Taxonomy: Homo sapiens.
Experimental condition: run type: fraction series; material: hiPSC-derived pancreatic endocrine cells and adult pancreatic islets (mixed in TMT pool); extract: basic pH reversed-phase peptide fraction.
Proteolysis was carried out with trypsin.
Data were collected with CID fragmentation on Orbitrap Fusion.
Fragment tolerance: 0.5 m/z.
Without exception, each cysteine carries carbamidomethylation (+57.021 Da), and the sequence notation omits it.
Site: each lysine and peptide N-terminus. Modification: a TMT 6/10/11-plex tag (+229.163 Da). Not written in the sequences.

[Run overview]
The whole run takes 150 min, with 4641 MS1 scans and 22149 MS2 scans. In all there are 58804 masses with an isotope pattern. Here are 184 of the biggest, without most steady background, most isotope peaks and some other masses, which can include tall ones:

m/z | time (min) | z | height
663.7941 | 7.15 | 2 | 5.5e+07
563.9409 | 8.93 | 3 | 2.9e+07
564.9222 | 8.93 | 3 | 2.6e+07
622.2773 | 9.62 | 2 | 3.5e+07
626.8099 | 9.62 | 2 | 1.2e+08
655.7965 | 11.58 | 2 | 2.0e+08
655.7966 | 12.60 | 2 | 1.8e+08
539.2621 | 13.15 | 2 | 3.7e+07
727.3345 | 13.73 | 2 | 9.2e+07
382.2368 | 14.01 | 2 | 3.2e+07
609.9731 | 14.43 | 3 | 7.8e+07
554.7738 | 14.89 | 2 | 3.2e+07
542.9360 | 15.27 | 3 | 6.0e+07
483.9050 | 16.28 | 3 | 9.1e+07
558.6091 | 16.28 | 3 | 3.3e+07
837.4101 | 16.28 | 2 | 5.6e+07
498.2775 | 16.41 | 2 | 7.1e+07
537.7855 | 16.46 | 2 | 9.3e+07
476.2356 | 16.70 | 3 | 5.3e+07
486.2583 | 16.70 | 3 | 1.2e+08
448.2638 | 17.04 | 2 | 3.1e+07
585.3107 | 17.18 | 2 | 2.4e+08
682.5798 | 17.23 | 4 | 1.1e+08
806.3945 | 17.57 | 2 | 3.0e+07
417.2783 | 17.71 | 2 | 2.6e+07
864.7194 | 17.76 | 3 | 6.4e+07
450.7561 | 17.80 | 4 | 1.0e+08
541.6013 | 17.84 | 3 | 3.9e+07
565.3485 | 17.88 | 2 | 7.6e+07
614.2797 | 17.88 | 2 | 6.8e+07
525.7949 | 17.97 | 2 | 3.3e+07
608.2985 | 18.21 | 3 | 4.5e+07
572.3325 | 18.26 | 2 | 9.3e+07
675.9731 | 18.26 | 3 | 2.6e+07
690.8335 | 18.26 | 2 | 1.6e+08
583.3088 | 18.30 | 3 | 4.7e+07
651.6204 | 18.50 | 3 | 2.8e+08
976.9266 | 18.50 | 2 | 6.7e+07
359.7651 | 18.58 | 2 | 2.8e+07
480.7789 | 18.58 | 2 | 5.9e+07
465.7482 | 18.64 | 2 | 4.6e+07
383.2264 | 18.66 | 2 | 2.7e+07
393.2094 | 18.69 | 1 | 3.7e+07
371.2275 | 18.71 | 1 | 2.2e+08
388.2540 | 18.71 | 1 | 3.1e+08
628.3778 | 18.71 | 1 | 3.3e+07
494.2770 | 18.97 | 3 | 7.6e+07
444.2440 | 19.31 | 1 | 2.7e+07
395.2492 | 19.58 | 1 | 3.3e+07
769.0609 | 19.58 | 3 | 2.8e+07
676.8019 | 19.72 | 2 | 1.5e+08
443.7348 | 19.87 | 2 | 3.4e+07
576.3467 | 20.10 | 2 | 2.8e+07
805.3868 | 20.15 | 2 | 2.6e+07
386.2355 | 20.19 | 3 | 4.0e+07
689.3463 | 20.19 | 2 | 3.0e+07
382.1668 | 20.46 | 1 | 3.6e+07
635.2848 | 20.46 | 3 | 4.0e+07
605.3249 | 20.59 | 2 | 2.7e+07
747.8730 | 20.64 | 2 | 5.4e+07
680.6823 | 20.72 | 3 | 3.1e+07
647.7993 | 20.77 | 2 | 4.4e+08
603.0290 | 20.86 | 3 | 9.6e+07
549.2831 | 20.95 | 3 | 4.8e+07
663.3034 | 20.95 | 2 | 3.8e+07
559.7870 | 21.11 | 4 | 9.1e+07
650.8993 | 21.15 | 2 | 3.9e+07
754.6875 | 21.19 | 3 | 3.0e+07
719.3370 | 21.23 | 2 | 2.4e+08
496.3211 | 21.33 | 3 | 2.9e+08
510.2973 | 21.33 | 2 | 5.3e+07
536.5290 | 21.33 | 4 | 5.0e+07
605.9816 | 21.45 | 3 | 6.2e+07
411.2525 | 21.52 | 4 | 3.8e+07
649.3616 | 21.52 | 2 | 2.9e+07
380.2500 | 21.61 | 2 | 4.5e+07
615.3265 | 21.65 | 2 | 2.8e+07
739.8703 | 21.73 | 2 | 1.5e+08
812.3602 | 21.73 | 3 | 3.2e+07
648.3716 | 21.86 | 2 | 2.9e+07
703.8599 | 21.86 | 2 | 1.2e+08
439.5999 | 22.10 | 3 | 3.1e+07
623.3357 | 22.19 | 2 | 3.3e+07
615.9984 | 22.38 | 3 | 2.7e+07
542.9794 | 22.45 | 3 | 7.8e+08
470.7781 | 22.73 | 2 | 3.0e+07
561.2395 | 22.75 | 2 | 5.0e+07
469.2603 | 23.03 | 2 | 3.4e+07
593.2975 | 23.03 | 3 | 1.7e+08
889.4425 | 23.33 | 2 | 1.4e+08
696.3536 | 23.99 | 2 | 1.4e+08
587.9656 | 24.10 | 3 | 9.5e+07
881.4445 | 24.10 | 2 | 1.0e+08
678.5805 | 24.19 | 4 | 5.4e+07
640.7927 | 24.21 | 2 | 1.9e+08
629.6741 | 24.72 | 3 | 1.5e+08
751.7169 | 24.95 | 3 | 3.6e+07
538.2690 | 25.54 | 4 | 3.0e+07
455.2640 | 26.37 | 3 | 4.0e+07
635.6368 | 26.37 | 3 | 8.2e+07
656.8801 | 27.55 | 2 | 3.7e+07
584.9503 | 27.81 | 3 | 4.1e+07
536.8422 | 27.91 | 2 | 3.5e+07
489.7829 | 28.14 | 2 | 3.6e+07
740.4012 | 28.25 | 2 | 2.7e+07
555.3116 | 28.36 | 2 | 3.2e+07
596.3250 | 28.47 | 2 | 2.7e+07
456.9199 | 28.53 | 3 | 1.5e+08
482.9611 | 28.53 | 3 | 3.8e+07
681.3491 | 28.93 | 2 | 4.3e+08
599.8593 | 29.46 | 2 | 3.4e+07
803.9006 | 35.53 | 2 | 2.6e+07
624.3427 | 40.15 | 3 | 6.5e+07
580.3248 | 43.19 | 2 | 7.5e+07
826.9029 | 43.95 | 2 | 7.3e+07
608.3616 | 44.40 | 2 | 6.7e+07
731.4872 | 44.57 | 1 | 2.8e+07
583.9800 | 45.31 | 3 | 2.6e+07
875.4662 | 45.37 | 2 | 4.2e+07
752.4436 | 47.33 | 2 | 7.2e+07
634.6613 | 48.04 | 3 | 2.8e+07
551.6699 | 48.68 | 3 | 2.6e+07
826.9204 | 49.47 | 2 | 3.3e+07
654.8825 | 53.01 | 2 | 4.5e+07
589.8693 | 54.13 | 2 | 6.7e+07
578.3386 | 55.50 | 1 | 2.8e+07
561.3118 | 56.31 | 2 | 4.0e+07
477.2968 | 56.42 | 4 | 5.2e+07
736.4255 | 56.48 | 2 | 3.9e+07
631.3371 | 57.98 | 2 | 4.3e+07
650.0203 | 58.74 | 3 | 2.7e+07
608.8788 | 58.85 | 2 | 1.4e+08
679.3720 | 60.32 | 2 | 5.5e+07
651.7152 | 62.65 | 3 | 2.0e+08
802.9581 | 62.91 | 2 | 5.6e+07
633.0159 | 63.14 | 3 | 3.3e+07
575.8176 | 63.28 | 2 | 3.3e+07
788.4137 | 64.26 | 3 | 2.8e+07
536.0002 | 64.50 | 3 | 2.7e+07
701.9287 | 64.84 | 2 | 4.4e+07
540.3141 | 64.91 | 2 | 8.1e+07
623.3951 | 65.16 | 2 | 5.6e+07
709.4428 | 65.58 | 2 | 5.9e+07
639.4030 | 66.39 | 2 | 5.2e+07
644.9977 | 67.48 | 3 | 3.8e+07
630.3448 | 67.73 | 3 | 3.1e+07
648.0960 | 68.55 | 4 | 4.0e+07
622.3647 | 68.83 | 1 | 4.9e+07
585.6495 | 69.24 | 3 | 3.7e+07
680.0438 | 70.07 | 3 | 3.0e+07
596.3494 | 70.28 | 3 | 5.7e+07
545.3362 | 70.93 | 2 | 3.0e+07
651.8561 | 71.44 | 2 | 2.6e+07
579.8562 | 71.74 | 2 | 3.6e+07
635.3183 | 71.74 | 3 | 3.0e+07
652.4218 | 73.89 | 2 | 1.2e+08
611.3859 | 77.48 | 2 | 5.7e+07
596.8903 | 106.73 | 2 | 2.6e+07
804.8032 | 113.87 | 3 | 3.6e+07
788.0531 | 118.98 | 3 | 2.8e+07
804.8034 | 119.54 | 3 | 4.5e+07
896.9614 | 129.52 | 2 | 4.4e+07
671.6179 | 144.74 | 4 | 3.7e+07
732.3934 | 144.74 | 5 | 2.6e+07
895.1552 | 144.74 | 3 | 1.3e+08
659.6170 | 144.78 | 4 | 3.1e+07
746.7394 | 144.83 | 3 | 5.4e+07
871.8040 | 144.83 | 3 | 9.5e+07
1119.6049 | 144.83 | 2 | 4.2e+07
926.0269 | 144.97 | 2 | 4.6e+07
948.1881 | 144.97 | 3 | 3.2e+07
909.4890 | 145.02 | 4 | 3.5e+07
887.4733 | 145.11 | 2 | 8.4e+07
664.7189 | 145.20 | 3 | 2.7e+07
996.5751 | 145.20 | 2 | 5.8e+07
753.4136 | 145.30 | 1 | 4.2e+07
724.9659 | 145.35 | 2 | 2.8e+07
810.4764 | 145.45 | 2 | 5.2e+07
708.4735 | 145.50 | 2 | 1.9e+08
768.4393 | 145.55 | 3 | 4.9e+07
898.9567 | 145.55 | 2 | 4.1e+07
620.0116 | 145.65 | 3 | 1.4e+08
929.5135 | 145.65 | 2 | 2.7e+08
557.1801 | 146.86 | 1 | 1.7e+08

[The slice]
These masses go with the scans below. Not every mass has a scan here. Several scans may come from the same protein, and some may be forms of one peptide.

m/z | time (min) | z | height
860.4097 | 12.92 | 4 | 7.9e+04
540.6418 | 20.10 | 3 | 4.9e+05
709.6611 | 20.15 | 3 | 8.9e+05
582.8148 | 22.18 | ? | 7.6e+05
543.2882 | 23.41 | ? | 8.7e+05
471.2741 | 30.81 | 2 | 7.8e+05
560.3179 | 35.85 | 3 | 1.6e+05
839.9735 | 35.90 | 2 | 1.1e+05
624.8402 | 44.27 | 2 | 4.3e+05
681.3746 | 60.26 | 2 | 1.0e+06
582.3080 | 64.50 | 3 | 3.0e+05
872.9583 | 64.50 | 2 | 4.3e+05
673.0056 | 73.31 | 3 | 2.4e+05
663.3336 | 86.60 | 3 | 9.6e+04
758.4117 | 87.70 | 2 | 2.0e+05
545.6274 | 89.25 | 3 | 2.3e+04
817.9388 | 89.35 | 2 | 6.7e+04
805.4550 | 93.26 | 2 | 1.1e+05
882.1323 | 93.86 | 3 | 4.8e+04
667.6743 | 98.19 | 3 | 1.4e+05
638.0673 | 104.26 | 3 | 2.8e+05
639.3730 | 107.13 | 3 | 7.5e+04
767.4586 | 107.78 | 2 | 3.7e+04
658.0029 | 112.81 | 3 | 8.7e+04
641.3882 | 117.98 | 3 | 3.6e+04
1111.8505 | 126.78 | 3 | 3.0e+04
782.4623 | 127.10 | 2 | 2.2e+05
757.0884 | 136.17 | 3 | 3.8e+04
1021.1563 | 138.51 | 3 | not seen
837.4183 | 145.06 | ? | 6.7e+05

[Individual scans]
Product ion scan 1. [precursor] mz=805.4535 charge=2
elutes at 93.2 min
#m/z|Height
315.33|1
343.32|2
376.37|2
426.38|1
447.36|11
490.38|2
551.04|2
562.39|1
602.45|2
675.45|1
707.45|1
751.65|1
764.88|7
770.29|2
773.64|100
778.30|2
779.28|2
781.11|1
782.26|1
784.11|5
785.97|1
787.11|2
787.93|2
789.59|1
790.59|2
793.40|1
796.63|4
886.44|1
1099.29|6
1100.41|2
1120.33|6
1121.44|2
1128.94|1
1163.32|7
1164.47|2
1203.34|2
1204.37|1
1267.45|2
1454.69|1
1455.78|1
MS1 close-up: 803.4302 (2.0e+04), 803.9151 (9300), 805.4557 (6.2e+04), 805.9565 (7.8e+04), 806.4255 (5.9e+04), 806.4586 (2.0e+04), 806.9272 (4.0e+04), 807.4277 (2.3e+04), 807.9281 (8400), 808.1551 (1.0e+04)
Best hit: IM(ox)PNSFIDAK
ID confidence: confident
Peak annotations: {"y2": 447.36, "b8": 1163.32, "y8": 1120.33, "p-18^2": 796.63, "b5-18": 770.29, "b8 isotope": 1164.47, "y8 isotope": 1121.44}

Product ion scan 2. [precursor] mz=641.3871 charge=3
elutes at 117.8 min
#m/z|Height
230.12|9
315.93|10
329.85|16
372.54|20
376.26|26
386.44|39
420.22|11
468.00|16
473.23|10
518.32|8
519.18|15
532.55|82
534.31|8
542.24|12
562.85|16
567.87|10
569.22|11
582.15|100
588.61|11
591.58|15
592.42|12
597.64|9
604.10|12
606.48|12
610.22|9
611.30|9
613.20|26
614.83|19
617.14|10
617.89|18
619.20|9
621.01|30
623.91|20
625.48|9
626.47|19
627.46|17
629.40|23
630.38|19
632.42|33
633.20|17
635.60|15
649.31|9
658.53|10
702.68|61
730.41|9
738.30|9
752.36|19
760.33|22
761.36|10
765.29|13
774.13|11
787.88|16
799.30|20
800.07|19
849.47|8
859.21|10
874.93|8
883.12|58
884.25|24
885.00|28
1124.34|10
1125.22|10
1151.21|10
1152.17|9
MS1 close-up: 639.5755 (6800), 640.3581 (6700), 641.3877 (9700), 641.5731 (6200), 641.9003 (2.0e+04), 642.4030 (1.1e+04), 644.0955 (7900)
Best hit: KAIYEVLQVASSR
ID confidence: confident
Peak annotations: {"b6^2": 582.15, "b5^2": 532.55, "b8^2": 702.68, "b3^2": 386.44, "y11^2": 632.42, "y7": 760.33, "b9^2": 752.36, "b10^2": 787.88, "b2^2": 329.85, "b4^2": 468.00, "p-18^3": 635.60, "y5": 519.18, "y4": 420.22, "y7 isotope": 761.36, "b2": 658.53}

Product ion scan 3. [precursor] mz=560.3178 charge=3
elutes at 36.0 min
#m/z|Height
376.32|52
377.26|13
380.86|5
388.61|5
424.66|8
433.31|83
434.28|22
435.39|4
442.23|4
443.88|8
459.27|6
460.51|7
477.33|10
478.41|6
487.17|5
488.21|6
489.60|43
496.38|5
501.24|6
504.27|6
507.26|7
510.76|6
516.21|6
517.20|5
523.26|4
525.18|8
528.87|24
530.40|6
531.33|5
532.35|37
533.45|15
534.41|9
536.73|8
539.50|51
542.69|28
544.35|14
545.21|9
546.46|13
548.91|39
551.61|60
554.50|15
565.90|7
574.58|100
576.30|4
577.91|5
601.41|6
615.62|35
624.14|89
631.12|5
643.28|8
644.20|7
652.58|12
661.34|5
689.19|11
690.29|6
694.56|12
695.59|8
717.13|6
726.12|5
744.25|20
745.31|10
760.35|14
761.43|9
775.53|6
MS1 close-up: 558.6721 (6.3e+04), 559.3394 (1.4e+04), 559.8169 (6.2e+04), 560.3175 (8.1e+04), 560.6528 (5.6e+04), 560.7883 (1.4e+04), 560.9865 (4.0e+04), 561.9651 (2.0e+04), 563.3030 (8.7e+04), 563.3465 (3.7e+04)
Best hit: TSASLASGNEVGK
ID confidence: confident
Peak annotations: {"b10^2": 574.58, "b11^2": 624.14, "y2": 433.31, "y1": 376.32, "y3": 532.35, "y2 isotope": 434.28, "y3 isotope": 533.45, "p-18^3": 554.50, "b6": 760.35, "y1 isotope": 377.26, "b12^2": 652.58, "b6 isotope": 761.43, "y5": 775.53, "b4": 576.30}

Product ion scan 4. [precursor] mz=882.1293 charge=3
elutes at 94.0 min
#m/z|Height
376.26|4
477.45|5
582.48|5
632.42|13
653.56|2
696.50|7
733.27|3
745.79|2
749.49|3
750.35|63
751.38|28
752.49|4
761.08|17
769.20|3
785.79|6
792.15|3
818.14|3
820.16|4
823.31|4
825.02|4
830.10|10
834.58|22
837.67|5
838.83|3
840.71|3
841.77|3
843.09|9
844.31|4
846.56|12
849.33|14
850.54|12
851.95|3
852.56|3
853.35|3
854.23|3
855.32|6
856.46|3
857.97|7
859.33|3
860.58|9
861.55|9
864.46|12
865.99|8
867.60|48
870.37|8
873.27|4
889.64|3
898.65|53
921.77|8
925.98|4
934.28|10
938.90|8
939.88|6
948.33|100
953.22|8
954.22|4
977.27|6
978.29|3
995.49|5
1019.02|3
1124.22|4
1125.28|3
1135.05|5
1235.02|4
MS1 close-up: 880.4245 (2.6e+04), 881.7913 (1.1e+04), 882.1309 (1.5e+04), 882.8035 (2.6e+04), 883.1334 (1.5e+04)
Best hit: SSNNPHSPIVEEFQVPYNK
ID confidence: confident
Peak annotations: {"b15^2": 948.33, "y4": 750.35, "b14^2": 898.65, "y4 isotope": 751.38, "b13^2": 834.58, "b12^2": 761.08, "y5": 849.33, "y12^2": 846.56, "b7": 953.22, "b15-18^2": 938.90, "y6": 977.27, "b18^2": 1135.05, "b7 isotope": 954.22, "y6 isotope": 978.29}

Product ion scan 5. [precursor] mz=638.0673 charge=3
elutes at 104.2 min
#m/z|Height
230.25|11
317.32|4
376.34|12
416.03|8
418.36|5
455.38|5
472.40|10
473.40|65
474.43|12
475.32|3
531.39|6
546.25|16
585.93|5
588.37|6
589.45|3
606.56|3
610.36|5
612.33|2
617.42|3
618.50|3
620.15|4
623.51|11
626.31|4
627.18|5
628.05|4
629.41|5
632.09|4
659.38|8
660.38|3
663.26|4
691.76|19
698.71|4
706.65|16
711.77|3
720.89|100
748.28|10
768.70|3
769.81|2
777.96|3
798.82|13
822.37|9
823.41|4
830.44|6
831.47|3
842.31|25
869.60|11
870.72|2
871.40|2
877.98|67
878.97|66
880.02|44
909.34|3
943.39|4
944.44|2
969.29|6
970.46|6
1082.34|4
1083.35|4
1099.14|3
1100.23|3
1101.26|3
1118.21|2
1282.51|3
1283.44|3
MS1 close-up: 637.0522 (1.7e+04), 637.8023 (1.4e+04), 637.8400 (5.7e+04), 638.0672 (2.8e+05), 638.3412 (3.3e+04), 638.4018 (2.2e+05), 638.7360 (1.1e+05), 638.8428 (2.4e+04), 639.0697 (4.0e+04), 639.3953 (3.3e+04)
Best hit: STIGAYFLKPK
ID confidence: confident
Peak annotations: {"b9^2": 720.89, "y2": 473.40, "y8^2": 691.76, "y5^2": 546.25, "y10^2": 798.82, "y2 isotope": 474.43, "y1": 376.34, "y9^2": 748.28, "y4^2": 472.40, "b6": 822.37, "b5": 659.38, "b4": 588.37, "y3": 830.44, "b3": 531.39, "b2": 418.36, "y2-18": 455.38, "b1": 317.32, "b6 isotope": 823.41, "b5 isotope": 660.38, "y3 isotope": 831.47, "b4 isotope": 589.45}

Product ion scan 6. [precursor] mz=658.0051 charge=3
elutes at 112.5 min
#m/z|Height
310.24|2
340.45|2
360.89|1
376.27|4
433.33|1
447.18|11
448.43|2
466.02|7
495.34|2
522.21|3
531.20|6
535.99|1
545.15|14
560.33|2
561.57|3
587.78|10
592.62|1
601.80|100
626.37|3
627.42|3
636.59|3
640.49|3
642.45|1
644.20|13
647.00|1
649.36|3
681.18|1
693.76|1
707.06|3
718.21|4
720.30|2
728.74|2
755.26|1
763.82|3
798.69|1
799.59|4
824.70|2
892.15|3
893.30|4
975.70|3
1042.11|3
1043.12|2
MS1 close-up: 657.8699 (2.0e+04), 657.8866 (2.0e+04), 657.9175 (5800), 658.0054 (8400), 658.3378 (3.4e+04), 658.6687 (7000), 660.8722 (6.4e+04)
Best hit: CCMPYTPICIAK
ID confidence: probable
Peak annotations: {"y2": 447.18, "y6^2": 466.02, "y1": 376.27}

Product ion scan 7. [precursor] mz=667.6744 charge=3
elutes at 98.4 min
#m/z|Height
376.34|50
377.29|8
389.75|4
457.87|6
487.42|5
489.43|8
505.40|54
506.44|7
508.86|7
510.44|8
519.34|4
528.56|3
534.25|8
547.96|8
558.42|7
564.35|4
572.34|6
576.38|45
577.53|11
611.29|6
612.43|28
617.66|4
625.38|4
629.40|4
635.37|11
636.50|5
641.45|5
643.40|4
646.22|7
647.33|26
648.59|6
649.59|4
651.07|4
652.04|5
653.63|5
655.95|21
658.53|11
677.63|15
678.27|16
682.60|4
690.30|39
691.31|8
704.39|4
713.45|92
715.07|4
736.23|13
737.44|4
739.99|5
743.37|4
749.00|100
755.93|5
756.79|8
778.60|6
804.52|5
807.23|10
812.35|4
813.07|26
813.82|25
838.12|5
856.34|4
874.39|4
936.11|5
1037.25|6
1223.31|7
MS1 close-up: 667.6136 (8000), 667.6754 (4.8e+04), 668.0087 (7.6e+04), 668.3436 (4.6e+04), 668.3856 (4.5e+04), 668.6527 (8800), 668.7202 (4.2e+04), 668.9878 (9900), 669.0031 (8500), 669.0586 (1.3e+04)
Best hit: MSELPSYGEMAAEK
ID confidence: confident
Peak annotations: {"b12^2": 749.00, "y2": 505.40, "y1": 376.34, "y3": 576.38, "b4": 690.30, "b9^2": 612.43, "y4": 647.33, "b10^2": 678.27, "y3 isotope": 577.53, "b7-18^2": 510.44, "b4 isotope": 691.31, "b8^2": 547.96, "y1 isotope": 377.29, "y2 isotope": 506.44, "y3-18": 558.42, "y5": 778.60, "y2-18": 487.42, "b6": 874.39, "y8^2": 564.35, "y4-18": 629.40, "b7^2": 519.34}

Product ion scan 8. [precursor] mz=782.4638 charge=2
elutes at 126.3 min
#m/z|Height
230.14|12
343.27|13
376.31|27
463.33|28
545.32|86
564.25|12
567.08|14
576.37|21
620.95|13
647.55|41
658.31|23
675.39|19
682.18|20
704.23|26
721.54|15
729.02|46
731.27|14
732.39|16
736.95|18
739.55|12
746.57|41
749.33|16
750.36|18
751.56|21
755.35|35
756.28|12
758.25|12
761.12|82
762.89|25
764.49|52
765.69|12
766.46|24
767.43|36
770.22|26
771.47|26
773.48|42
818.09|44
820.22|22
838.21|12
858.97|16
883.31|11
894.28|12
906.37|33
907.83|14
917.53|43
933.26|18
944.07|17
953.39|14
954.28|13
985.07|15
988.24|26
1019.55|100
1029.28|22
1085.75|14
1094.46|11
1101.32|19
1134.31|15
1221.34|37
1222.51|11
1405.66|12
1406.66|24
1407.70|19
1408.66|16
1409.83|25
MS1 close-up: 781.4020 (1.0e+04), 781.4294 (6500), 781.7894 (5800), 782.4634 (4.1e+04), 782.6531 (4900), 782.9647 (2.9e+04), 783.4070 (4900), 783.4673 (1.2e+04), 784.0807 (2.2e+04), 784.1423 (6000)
Best hit: ISDLCVALSK
ID confidence: confident
Peak annotations: {"y7": 1019.55, "b3": 545.32, "b6": 917.53, "p-18^2": 773.48, "y5": 746.57, "y4": 647.55, "y9": 1221.34, "y6": 906.37, "y2": 463.33, "y1": 376.31, "b4": 658.31, "y3": 576.37, "b1": 343.27, "y9 isotope": 1222.51}

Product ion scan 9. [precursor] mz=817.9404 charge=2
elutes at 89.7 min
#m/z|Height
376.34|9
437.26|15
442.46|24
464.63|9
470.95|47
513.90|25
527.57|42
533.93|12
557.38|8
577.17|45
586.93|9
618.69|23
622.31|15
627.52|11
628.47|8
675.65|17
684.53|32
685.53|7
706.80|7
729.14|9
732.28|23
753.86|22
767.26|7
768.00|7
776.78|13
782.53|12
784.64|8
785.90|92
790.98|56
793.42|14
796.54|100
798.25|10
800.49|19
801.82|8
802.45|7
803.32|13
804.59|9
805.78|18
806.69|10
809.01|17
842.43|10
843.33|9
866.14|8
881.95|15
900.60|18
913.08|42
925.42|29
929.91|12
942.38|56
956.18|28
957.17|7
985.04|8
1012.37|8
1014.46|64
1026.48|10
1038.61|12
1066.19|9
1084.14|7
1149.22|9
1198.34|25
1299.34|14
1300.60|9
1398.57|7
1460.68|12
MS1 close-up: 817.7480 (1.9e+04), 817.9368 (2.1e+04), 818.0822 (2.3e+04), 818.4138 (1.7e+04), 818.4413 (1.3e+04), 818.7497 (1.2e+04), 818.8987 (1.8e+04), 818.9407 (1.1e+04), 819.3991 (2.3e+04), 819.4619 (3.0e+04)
Best hit: AGQAATLALGDFDR
ID confidence: probable
Peak annotations: {"p-18^2": 809.01, "y3": 437.26, "y7": 793.42, "b13": 1460.68, "b7": 842.43, "b9": 1026.48, "b4": 557.38}

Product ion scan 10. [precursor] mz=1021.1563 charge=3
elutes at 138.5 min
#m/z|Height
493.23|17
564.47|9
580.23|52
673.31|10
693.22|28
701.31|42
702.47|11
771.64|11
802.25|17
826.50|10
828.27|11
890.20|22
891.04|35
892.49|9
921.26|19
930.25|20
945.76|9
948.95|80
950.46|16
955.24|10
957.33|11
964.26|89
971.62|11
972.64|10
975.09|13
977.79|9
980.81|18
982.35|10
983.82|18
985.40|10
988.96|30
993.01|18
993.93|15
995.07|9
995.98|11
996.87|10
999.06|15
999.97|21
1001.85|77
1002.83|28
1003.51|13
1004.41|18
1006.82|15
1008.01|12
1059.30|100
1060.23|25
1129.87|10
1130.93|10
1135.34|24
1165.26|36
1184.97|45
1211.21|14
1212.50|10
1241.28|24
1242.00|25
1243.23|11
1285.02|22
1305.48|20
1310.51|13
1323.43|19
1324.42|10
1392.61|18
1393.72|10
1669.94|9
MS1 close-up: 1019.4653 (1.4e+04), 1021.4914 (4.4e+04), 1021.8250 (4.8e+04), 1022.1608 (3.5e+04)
Best hit: TGDGLEGAEPSGQLQNIDEEVISSACR
ID confidence: probable
Peak annotations: {"b9": 1059.30, "b17^2": 948.95, "y18^2": 1001.85, "y5": 580.23, "b21^2": 1184.97, "y10": 1165.26, "y6": 693.22, "b9 isotope": 1060.23, "b20^2": 1135.34, "b23^2": 1285.02, "b8": 930.25, "y8": 921.26, "y12": 1392.61, "b6": 802.25, "y4": 493.23, "b18^2": 1006.82, "b14^2": 771.64, "y12 isotope": 1393.72, "b5": 673.31, "b16^2": 892.49}

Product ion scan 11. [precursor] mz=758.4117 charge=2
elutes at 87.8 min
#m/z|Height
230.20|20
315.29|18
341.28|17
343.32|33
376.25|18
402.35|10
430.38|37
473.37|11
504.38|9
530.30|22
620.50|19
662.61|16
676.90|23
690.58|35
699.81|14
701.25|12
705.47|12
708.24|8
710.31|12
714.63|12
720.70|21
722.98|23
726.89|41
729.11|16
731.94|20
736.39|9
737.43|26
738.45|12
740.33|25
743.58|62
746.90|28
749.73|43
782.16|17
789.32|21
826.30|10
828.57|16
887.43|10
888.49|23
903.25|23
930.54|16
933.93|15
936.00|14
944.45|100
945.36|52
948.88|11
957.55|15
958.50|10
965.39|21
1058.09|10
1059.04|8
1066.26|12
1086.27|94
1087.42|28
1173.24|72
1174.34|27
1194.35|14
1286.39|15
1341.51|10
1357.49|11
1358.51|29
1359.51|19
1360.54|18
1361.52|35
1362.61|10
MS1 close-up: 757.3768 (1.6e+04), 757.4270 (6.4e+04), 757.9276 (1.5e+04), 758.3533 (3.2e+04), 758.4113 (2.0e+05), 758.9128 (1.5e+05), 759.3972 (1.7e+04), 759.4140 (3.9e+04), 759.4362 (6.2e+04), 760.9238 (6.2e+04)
Best hit: LSPYVNYQFR
ID confidence: confident
Peak annotations: {"y8": 1086.27, "y9": 1173.24, "y5": 726.89, "b2": 430.38, "b1": 343.32, "y8 isotope": 1087.42, "y9 isotope": 1174.34, "b6": 903.25, "b5": 789.32, "b8": 1194.35, "b7": 1066.26, "y6": 826.30, "b9": 1341.51}

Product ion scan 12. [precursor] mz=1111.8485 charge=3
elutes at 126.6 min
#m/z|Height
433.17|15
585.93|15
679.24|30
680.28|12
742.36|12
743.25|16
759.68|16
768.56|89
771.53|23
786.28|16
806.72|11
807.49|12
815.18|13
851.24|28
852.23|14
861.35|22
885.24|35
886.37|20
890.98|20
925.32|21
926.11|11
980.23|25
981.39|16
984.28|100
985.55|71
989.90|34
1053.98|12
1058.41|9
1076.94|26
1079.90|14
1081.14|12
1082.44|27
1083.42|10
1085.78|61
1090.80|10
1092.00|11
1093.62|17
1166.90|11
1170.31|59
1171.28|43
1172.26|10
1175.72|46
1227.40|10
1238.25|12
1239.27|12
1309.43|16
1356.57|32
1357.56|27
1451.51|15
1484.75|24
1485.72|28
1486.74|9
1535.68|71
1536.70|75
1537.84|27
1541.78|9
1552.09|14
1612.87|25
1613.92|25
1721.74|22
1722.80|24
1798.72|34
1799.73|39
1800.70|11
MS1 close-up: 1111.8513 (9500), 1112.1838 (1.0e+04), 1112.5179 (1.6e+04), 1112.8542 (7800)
Best hit: AEVQEVVWGEGAGAGEPEAEEEGDFVNSGR
ID confidence: confident
Peak annotations: {"b7": 984.28, "y14^2": 768.56, "y14 isotope": 1536.70, "y14": 1535.68, "b8": 1170.31, "y23^2": 1175.72, "b8 isotope": 1171.28, "b16 isotope": 1799.73, "b6": 885.24, "y20^2": 989.90, "b16": 1798.72, "b10": 1356.57, "y6": 679.24, "y8": 851.24, "y22^2": 1082.44, "b10 isotope": 1357.56, "y9": 980.23, "y16 isotope": 1722.80, "b12": 1484.75, "y16": 1721.74, "y16^2": 861.35, "y18^2": 925.32, "b6 isotope": 886.37, "b16-18^2": 890.98, "y12": 1309.43, "y9 isotope": 981.39, "b5": 786.28, "b26^2": 1451.51, "y4": 433.17, "b8^2": 585.93, "y8 isotope": 852.23, "b28^2": 1552.09, "y11": 1238.25, "y21^2": 1053.98, "y6 isotope": 680.28, "b9": 1227.40, "b13": 1541.78}

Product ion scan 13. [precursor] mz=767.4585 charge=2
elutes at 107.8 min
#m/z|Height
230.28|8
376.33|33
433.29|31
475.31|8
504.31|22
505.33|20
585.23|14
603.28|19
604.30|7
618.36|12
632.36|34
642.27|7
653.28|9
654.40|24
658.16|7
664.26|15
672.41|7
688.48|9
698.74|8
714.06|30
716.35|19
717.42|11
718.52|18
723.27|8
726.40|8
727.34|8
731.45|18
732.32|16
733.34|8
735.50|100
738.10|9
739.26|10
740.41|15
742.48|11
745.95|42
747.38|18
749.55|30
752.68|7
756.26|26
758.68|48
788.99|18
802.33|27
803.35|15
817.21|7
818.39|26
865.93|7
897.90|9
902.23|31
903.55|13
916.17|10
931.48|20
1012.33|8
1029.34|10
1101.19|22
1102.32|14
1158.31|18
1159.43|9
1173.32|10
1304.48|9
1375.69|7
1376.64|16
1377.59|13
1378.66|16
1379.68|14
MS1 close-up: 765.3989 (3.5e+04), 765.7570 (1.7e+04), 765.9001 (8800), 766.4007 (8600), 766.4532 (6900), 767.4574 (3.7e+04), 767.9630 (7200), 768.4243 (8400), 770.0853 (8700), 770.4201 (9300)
Best hit: MNQLSLLEK
ID confidence: confident
Peak annotations: {"p-18^2": 758.68, "y1": 376.33, "y5": 818.39, "y6": 931.48, "b4": 716.35, "b3": 603.28, "y4": 731.45, "b3-18": 585.23, "y3": 618.36, "b4 isotope": 717.42, "b2": 475.31, "b3 isotope": 604.30}

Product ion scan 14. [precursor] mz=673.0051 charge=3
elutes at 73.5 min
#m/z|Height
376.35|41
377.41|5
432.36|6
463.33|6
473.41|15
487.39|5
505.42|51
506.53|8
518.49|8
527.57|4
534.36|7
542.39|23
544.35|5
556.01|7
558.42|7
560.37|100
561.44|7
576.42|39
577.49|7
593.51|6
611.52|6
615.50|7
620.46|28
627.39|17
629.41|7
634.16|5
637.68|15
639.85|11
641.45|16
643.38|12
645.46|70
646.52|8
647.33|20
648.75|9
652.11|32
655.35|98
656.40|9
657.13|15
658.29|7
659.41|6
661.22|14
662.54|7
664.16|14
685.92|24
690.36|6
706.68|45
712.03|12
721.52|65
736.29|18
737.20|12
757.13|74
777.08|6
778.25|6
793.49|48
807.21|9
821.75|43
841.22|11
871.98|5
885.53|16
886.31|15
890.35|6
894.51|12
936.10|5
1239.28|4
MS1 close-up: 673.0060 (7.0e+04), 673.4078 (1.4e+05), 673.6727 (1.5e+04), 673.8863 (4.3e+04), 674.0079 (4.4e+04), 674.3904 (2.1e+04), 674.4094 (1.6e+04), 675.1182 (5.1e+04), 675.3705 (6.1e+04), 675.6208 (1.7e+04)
Compared with scan 7, this peptide measures about 15.99 Da heavier. Shared peaks include that scan's y1, y2 and y3. Moved by the same mass, divided by the ion's charge: scan 7's b7^2 to 527.57, b9^2 to 620.46, b10^2 to 685.92, b12^2 to 757.13.
Best hit: M(ox)SELPSYGEMAAEK
ID confidence: confident
Peak annotations: {"b12^2": 757.13, "b11^2": 721.52, "y2": 505.42, "b13^2": 821.75, "y1": 376.35, "y3": 576.42, "b9^2": 620.46, "b10^2": 685.92, "y4 or y10-18^2": 647.33, "b7-18^2": 518.49, "y2 isotope": 506.53, "y3 isotope": 577.49, "y4-18": 629.41, "y3-18": 558.42, "b9-18^2": 611.52, "y2-18": 487.39, "b7^2": 527.57}

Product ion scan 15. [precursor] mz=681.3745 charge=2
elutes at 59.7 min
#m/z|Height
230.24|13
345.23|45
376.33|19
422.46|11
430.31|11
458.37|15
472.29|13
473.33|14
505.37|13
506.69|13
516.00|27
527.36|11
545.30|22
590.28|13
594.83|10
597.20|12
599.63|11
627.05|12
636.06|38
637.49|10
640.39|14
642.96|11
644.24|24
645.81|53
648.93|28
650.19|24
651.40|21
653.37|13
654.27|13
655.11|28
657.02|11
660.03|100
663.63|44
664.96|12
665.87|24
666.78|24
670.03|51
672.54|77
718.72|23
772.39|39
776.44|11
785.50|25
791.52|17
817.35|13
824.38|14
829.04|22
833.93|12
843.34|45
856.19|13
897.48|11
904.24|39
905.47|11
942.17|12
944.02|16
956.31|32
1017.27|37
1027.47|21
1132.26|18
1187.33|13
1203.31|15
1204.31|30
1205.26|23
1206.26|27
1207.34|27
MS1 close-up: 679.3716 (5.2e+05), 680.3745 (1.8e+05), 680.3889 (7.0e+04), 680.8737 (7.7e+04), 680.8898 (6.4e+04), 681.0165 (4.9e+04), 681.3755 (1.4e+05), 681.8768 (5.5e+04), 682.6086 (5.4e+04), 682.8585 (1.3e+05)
Best hit: DISVQAIACR
ID confidence: confident
Peak annotations: {"p-18^2": 672.54, "b6": 843.34, "b1": 345.23, "y8": 904.24, "b5": 772.39, "y9": 1017.27, "b7": 956.31, "b4": 644.24, "b3": 545.30, "b8": 1027.47, "b2": 458.37, "b9": 1187.33, "y5": 590.28, "y7": 817.35, "a2": 430.31}

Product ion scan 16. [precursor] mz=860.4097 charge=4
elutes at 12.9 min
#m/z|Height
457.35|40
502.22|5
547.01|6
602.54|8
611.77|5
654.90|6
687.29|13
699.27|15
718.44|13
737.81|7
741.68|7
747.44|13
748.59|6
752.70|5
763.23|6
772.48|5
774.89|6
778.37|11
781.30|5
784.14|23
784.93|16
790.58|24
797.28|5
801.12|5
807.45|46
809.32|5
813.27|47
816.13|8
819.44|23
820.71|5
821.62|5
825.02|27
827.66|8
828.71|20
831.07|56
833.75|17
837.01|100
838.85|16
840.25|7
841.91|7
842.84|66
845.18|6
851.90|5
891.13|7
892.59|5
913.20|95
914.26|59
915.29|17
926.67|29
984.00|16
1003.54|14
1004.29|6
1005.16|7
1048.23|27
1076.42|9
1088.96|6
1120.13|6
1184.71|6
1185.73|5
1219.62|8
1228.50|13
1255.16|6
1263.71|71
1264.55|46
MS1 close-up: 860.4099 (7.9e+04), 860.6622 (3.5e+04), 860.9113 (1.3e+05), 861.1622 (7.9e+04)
Best hit: QQNYQNSESGEKNEGSESAPEGQAQQR
ID confidence: confident
Peak annotations: {"y8": 913.20, "b19^2": 1263.71, "y8 isotope": 914.26, "y8^2": 457.35, "b12^2": 926.67, "b14^2": 1048.23, "y6": 687.29, "b18^2": 1228.50, "b15^2": 1076.42, "b16^2": 1120.13, "b17^2": 1184.71, "y4": 502.22}

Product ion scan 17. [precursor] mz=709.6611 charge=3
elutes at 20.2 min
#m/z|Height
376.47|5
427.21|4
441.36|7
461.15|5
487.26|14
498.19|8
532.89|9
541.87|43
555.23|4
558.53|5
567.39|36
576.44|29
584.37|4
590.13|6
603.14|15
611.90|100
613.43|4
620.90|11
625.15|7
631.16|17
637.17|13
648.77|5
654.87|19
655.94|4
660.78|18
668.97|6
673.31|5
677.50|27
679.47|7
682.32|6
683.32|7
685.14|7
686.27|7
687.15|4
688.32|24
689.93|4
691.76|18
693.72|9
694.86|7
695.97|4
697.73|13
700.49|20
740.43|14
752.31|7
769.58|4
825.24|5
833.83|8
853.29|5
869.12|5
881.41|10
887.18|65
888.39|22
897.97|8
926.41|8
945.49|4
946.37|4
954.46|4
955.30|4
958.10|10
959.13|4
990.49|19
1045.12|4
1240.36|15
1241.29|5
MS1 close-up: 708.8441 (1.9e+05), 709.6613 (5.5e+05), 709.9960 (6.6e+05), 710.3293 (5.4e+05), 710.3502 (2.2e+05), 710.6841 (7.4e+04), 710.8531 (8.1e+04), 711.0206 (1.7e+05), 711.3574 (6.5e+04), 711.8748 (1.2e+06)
Best hit: AADPPAENSSAPEAEQGGAE
ID confidence: confident
Peak annotations: {"b11-18^2": 611.90, "y9": 887.18, "b9^2": 541.87, "b19^2": 990.49, "b11": 1240.36, "b3": 487.26, "b11^2": 620.90, "y10": 958.10, "b7": 881.41, "b17^2": 926.41, "b16^2": 897.97, "b15^2": 833.83, "b6": 752.31, "y6": 590.13, "y5": 461.15, "b11 isotope": 1241.29, "y11": 1045.12, "y10 isotope": 959.13}

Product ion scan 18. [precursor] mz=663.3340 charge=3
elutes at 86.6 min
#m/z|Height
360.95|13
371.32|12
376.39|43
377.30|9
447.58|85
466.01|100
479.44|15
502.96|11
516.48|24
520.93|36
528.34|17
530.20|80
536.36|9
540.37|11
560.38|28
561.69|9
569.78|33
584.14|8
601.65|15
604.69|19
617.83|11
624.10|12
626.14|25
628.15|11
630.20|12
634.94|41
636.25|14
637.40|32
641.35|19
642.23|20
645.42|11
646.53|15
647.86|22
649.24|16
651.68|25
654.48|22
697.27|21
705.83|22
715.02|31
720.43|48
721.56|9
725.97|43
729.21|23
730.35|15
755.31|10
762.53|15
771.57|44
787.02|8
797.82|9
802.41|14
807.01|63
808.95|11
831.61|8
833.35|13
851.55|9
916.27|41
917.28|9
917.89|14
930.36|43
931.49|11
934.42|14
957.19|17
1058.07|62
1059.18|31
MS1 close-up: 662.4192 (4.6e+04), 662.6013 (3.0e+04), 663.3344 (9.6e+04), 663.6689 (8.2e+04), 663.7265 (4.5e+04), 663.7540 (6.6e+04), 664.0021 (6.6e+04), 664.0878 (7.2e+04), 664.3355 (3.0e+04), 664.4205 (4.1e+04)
Compared with scan 6, this peptide measures about 15.99 Da heavier. The peaks in common include that scan's y1, y2 and y6^2.
Best hit: CCM(ox)PYTPICIAK
ID confidence: confident
Peak annotations: {"y6^2": 466.01, "y2": 447.58, "b6^2": 530.20, "b11^2": 807.01, "y4": 720.43, "b10^2": 771.57, "y1": 376.39, "y6": 930.36, "b8^2": 634.94, "b6-18^2": 520.93, "b9^2": 715.02, "y3": 560.38, "y7^2": 516.48, "b3": 697.27, "b5": 957.19, "y9^2": 646.53, "y4^2": 360.95, "y5": 833.35, "y6 isotope": 931.49, "y4 isotope": 721.56, "y1 isotope": 377.30}

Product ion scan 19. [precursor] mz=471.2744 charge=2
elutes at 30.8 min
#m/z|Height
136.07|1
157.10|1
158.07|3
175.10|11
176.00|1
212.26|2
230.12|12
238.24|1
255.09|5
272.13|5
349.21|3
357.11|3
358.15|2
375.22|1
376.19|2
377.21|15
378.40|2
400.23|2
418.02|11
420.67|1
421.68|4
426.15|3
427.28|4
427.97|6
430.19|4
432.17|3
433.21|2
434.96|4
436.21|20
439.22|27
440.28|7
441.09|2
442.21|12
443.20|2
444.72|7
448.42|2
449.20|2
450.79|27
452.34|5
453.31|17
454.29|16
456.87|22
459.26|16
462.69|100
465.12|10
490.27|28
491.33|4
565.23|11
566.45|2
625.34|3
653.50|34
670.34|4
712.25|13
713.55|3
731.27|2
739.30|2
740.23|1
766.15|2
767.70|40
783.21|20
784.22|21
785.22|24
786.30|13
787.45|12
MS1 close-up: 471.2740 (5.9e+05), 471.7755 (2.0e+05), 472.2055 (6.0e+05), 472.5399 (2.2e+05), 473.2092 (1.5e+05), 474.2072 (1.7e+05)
Best hit: unidentified

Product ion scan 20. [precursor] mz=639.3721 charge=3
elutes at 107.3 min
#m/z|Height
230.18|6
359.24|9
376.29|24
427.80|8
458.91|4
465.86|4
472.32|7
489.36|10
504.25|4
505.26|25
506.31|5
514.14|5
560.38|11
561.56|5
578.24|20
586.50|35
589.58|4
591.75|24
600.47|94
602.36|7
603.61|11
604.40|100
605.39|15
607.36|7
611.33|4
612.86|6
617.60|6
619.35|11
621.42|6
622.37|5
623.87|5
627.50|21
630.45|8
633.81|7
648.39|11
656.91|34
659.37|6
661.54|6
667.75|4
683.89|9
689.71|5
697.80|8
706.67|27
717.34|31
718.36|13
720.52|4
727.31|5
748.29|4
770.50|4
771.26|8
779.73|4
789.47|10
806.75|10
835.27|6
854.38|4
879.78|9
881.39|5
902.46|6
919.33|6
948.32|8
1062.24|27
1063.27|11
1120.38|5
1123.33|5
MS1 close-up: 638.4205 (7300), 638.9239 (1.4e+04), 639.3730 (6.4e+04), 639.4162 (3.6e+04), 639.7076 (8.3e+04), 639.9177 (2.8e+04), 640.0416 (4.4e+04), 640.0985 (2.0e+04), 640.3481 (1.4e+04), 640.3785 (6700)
Best hit: QGVFSSLNHIVEK
ID confidence: confident
Peak annotations: {"y3": 604.40, "b9^2": 600.47, "b10^2": 656.91, "y4": 717.34, "b11^2": 706.67, "y2": 505.26, "y1": 376.29, "b9-17^2 or b9-18^2": 591.75, "y3 isotope": 605.39, "y4 isotope": 718.36, "y9-18^2": 619.35, "y1-17 or y4^2": 359.24, "y5^2": 427.80, "b7": 948.32, "b6": 835.27, "b3": 514.14, "y2 isotope": 506.31, "b5": 748.29, "y5": 854.38}

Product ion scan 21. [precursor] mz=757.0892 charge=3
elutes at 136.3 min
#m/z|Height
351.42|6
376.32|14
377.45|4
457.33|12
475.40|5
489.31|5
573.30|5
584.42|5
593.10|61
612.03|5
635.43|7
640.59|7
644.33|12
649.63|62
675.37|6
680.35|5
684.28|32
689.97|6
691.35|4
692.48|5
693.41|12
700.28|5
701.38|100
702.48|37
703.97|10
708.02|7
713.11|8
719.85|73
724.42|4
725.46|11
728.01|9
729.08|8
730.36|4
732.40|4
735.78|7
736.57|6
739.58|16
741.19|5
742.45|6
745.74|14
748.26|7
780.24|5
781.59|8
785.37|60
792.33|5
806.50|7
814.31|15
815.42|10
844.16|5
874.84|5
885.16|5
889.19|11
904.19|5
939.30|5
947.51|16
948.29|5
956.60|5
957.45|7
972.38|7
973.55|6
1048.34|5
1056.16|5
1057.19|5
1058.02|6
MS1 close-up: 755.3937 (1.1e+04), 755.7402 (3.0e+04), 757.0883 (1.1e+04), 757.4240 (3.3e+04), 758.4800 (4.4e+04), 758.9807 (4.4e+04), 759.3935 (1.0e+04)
Best hit: NLPPEEQM(ox)ISALPDIK
ID confidence: confident
Peak annotations: {"y4": 701.38, "b9^2": 649.63, "b8^2": 593.10, "b12^2": 785.37, "y4 isotope": 702.48, "b15^2": 947.51, "y5": 814.31, "y11^2": 745.74, "y1": 376.32, "b2": 457.33, "y5 isotope": 815.42, "y2": 489.31, "y1 isotope": 377.45}

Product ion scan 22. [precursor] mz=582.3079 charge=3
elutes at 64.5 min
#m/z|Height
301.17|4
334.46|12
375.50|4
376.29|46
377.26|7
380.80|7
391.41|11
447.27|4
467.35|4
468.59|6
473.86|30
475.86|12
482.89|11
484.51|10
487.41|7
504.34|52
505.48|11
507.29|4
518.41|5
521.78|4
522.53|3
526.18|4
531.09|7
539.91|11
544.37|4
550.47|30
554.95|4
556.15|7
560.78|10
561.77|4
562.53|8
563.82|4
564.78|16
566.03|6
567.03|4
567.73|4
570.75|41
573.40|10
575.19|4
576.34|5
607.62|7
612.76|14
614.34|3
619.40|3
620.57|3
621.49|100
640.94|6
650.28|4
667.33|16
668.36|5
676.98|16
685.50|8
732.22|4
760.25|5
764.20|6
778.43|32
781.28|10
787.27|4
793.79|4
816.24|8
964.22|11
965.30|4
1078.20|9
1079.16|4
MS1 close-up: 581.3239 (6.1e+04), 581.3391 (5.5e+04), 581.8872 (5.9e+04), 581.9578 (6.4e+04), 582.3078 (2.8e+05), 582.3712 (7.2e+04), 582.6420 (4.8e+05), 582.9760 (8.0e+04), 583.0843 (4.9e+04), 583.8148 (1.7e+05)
Best hit: LSCSTWNYQK
ID confidence: confident
Peak annotations: {"b8^2": 621.49, "y2": 504.34, "y1": 376.29, "b5": 778.43, "b6-18^2": 473.86, "y3": 667.33, "y3^2": 334.46, "y4^2": 391.41, "b6": 964.22, "b6^2": 482.89, "b7^2": 539.91, "y2 isotope": 505.48, "y5^2": 484.51, "y4": 781.28, "b7": 1078.20, "b9^2": 685.50, "y1 isotope": 377.26, "y3 isotope": 668.36, "b7 isotope": 1079.16, "b6 isotope": 965.30}

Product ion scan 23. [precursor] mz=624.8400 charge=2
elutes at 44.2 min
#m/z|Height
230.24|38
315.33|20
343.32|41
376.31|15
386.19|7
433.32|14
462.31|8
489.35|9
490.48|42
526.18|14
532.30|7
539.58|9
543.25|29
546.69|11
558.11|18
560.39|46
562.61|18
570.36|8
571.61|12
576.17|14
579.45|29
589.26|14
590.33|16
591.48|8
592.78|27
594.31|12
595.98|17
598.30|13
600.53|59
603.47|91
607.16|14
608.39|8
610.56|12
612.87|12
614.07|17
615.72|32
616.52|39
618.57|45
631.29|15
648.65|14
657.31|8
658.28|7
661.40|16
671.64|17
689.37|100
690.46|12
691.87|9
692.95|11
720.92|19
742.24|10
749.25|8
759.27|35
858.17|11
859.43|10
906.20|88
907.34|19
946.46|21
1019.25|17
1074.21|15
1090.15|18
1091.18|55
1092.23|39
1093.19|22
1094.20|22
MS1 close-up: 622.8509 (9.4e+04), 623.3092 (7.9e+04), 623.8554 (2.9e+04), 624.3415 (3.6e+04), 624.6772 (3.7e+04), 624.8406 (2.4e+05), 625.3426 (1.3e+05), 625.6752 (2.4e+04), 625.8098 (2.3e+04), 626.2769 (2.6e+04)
Best hit: LFQAPCQR
ID confidence: confident
Peak annotations: {"b4": 689.37, "y7": 906.20, "y4": 560.39, "b3": 618.57, "b2": 490.48, "b1": 343.32, "y6": 759.27, "p-18^2": 615.72, "y4-17": 543.25, "b6": 946.46, "a1": 315.33, "y7 isotope": 907.34, "a3": 590.33, "y5": 631.29, "b4 isotope": 690.46, "a2": 462.31}

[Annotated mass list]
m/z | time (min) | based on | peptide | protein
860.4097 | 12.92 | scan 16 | QQNYQNSESGEKNEGSESAPEGQAQQR | YBX1
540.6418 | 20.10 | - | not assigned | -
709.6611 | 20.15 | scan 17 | AADPPAENSSAPEAEQGGAE | YBX1
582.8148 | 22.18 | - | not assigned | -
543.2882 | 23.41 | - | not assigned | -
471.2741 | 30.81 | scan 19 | not assigned | -
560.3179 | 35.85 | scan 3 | TSASLASGNEVGK | PRTG
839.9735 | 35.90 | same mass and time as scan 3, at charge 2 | TSASLASGNEVGK | PRTG
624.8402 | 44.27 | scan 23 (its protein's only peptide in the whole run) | LFQAPCQR | MED27 (rests on one peptide)
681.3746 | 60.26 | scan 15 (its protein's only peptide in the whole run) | DISVQAIACR | C2CD2 (rests on one peptide)
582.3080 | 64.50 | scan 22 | LSCSTWNYQK | WDR36
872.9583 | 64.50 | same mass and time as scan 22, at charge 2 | LSCSTWNYQK | WDR36
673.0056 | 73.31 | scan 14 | M(ox)SELPSYGEMAAEK | EHBP1
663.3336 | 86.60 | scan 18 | CCM(ox)PYTPICIAK | XPNPEP1
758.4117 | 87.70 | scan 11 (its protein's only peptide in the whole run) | LSPYVNYQFR | NFASC (rests on one peptide)
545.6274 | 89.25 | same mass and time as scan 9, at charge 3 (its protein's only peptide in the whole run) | AGQAATLALGDFDR | GTPBP2 (rests on one peptide)
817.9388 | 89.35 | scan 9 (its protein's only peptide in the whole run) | AGQAATLALGDFDR | GTPBP2 (rests on one peptide)
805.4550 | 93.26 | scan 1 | IM(ox)PNSFIDAK | PRTG
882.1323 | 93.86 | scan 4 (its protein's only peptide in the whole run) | SSNNPHSPIVEEFQVPYNK | C1S (rests on one peptide)
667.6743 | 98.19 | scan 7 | MSELPSYGEMAAEK | EHBP1
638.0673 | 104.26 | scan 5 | STIGAYFLKPK | WDR36
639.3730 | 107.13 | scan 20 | QGVFSSLNHIVEK | INTS3
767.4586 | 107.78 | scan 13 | MNQLSLLEK | EHBP1
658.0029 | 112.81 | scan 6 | CCMPYTPICIAK | XPNPEP1
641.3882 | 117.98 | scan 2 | KAIYEVLQVASSR | DNMT3A
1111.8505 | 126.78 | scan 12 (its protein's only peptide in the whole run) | AEVQEVVWGEGAGAGEPEAEEEGDFVNSGR | SLC12A9 (rests on one peptide)
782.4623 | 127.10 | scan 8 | ISDLCVALSK | USP11
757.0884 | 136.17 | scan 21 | NLPPEEQM(ox)ISALPDIK | PPM1G
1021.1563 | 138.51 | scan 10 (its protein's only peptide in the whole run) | TGDGLEGAEPSGQLQNIDEEVISSACR | RFX7 (rests on one peptide)
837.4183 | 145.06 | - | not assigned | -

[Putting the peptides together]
- Scans 1 and 3: 2 peptides of Protogenin (PRTG, Q2VWP7). These scans cover residues 994-1006 and 1022-1031 of its 1150 residues.
- Scans 5 and 22: 2 peptides of WD repeat-containing protein 36 (WDR36, Q8NI36). These scans cover residues 412-432 of its 895 residues.
- Scans 7, 13 and 14: 2 peptides of EH domain-binding protein 1 (EHBP1, Q8NDI1). These scans cover residues 882-895 and 1133-1141 of its 1231 residues.
- Scans 16 and 17: 2 peptides of Y-box-binding protein 1 (YBX1, P67809). These scans cover residues 159-185 and 305-324 of its 324 residues.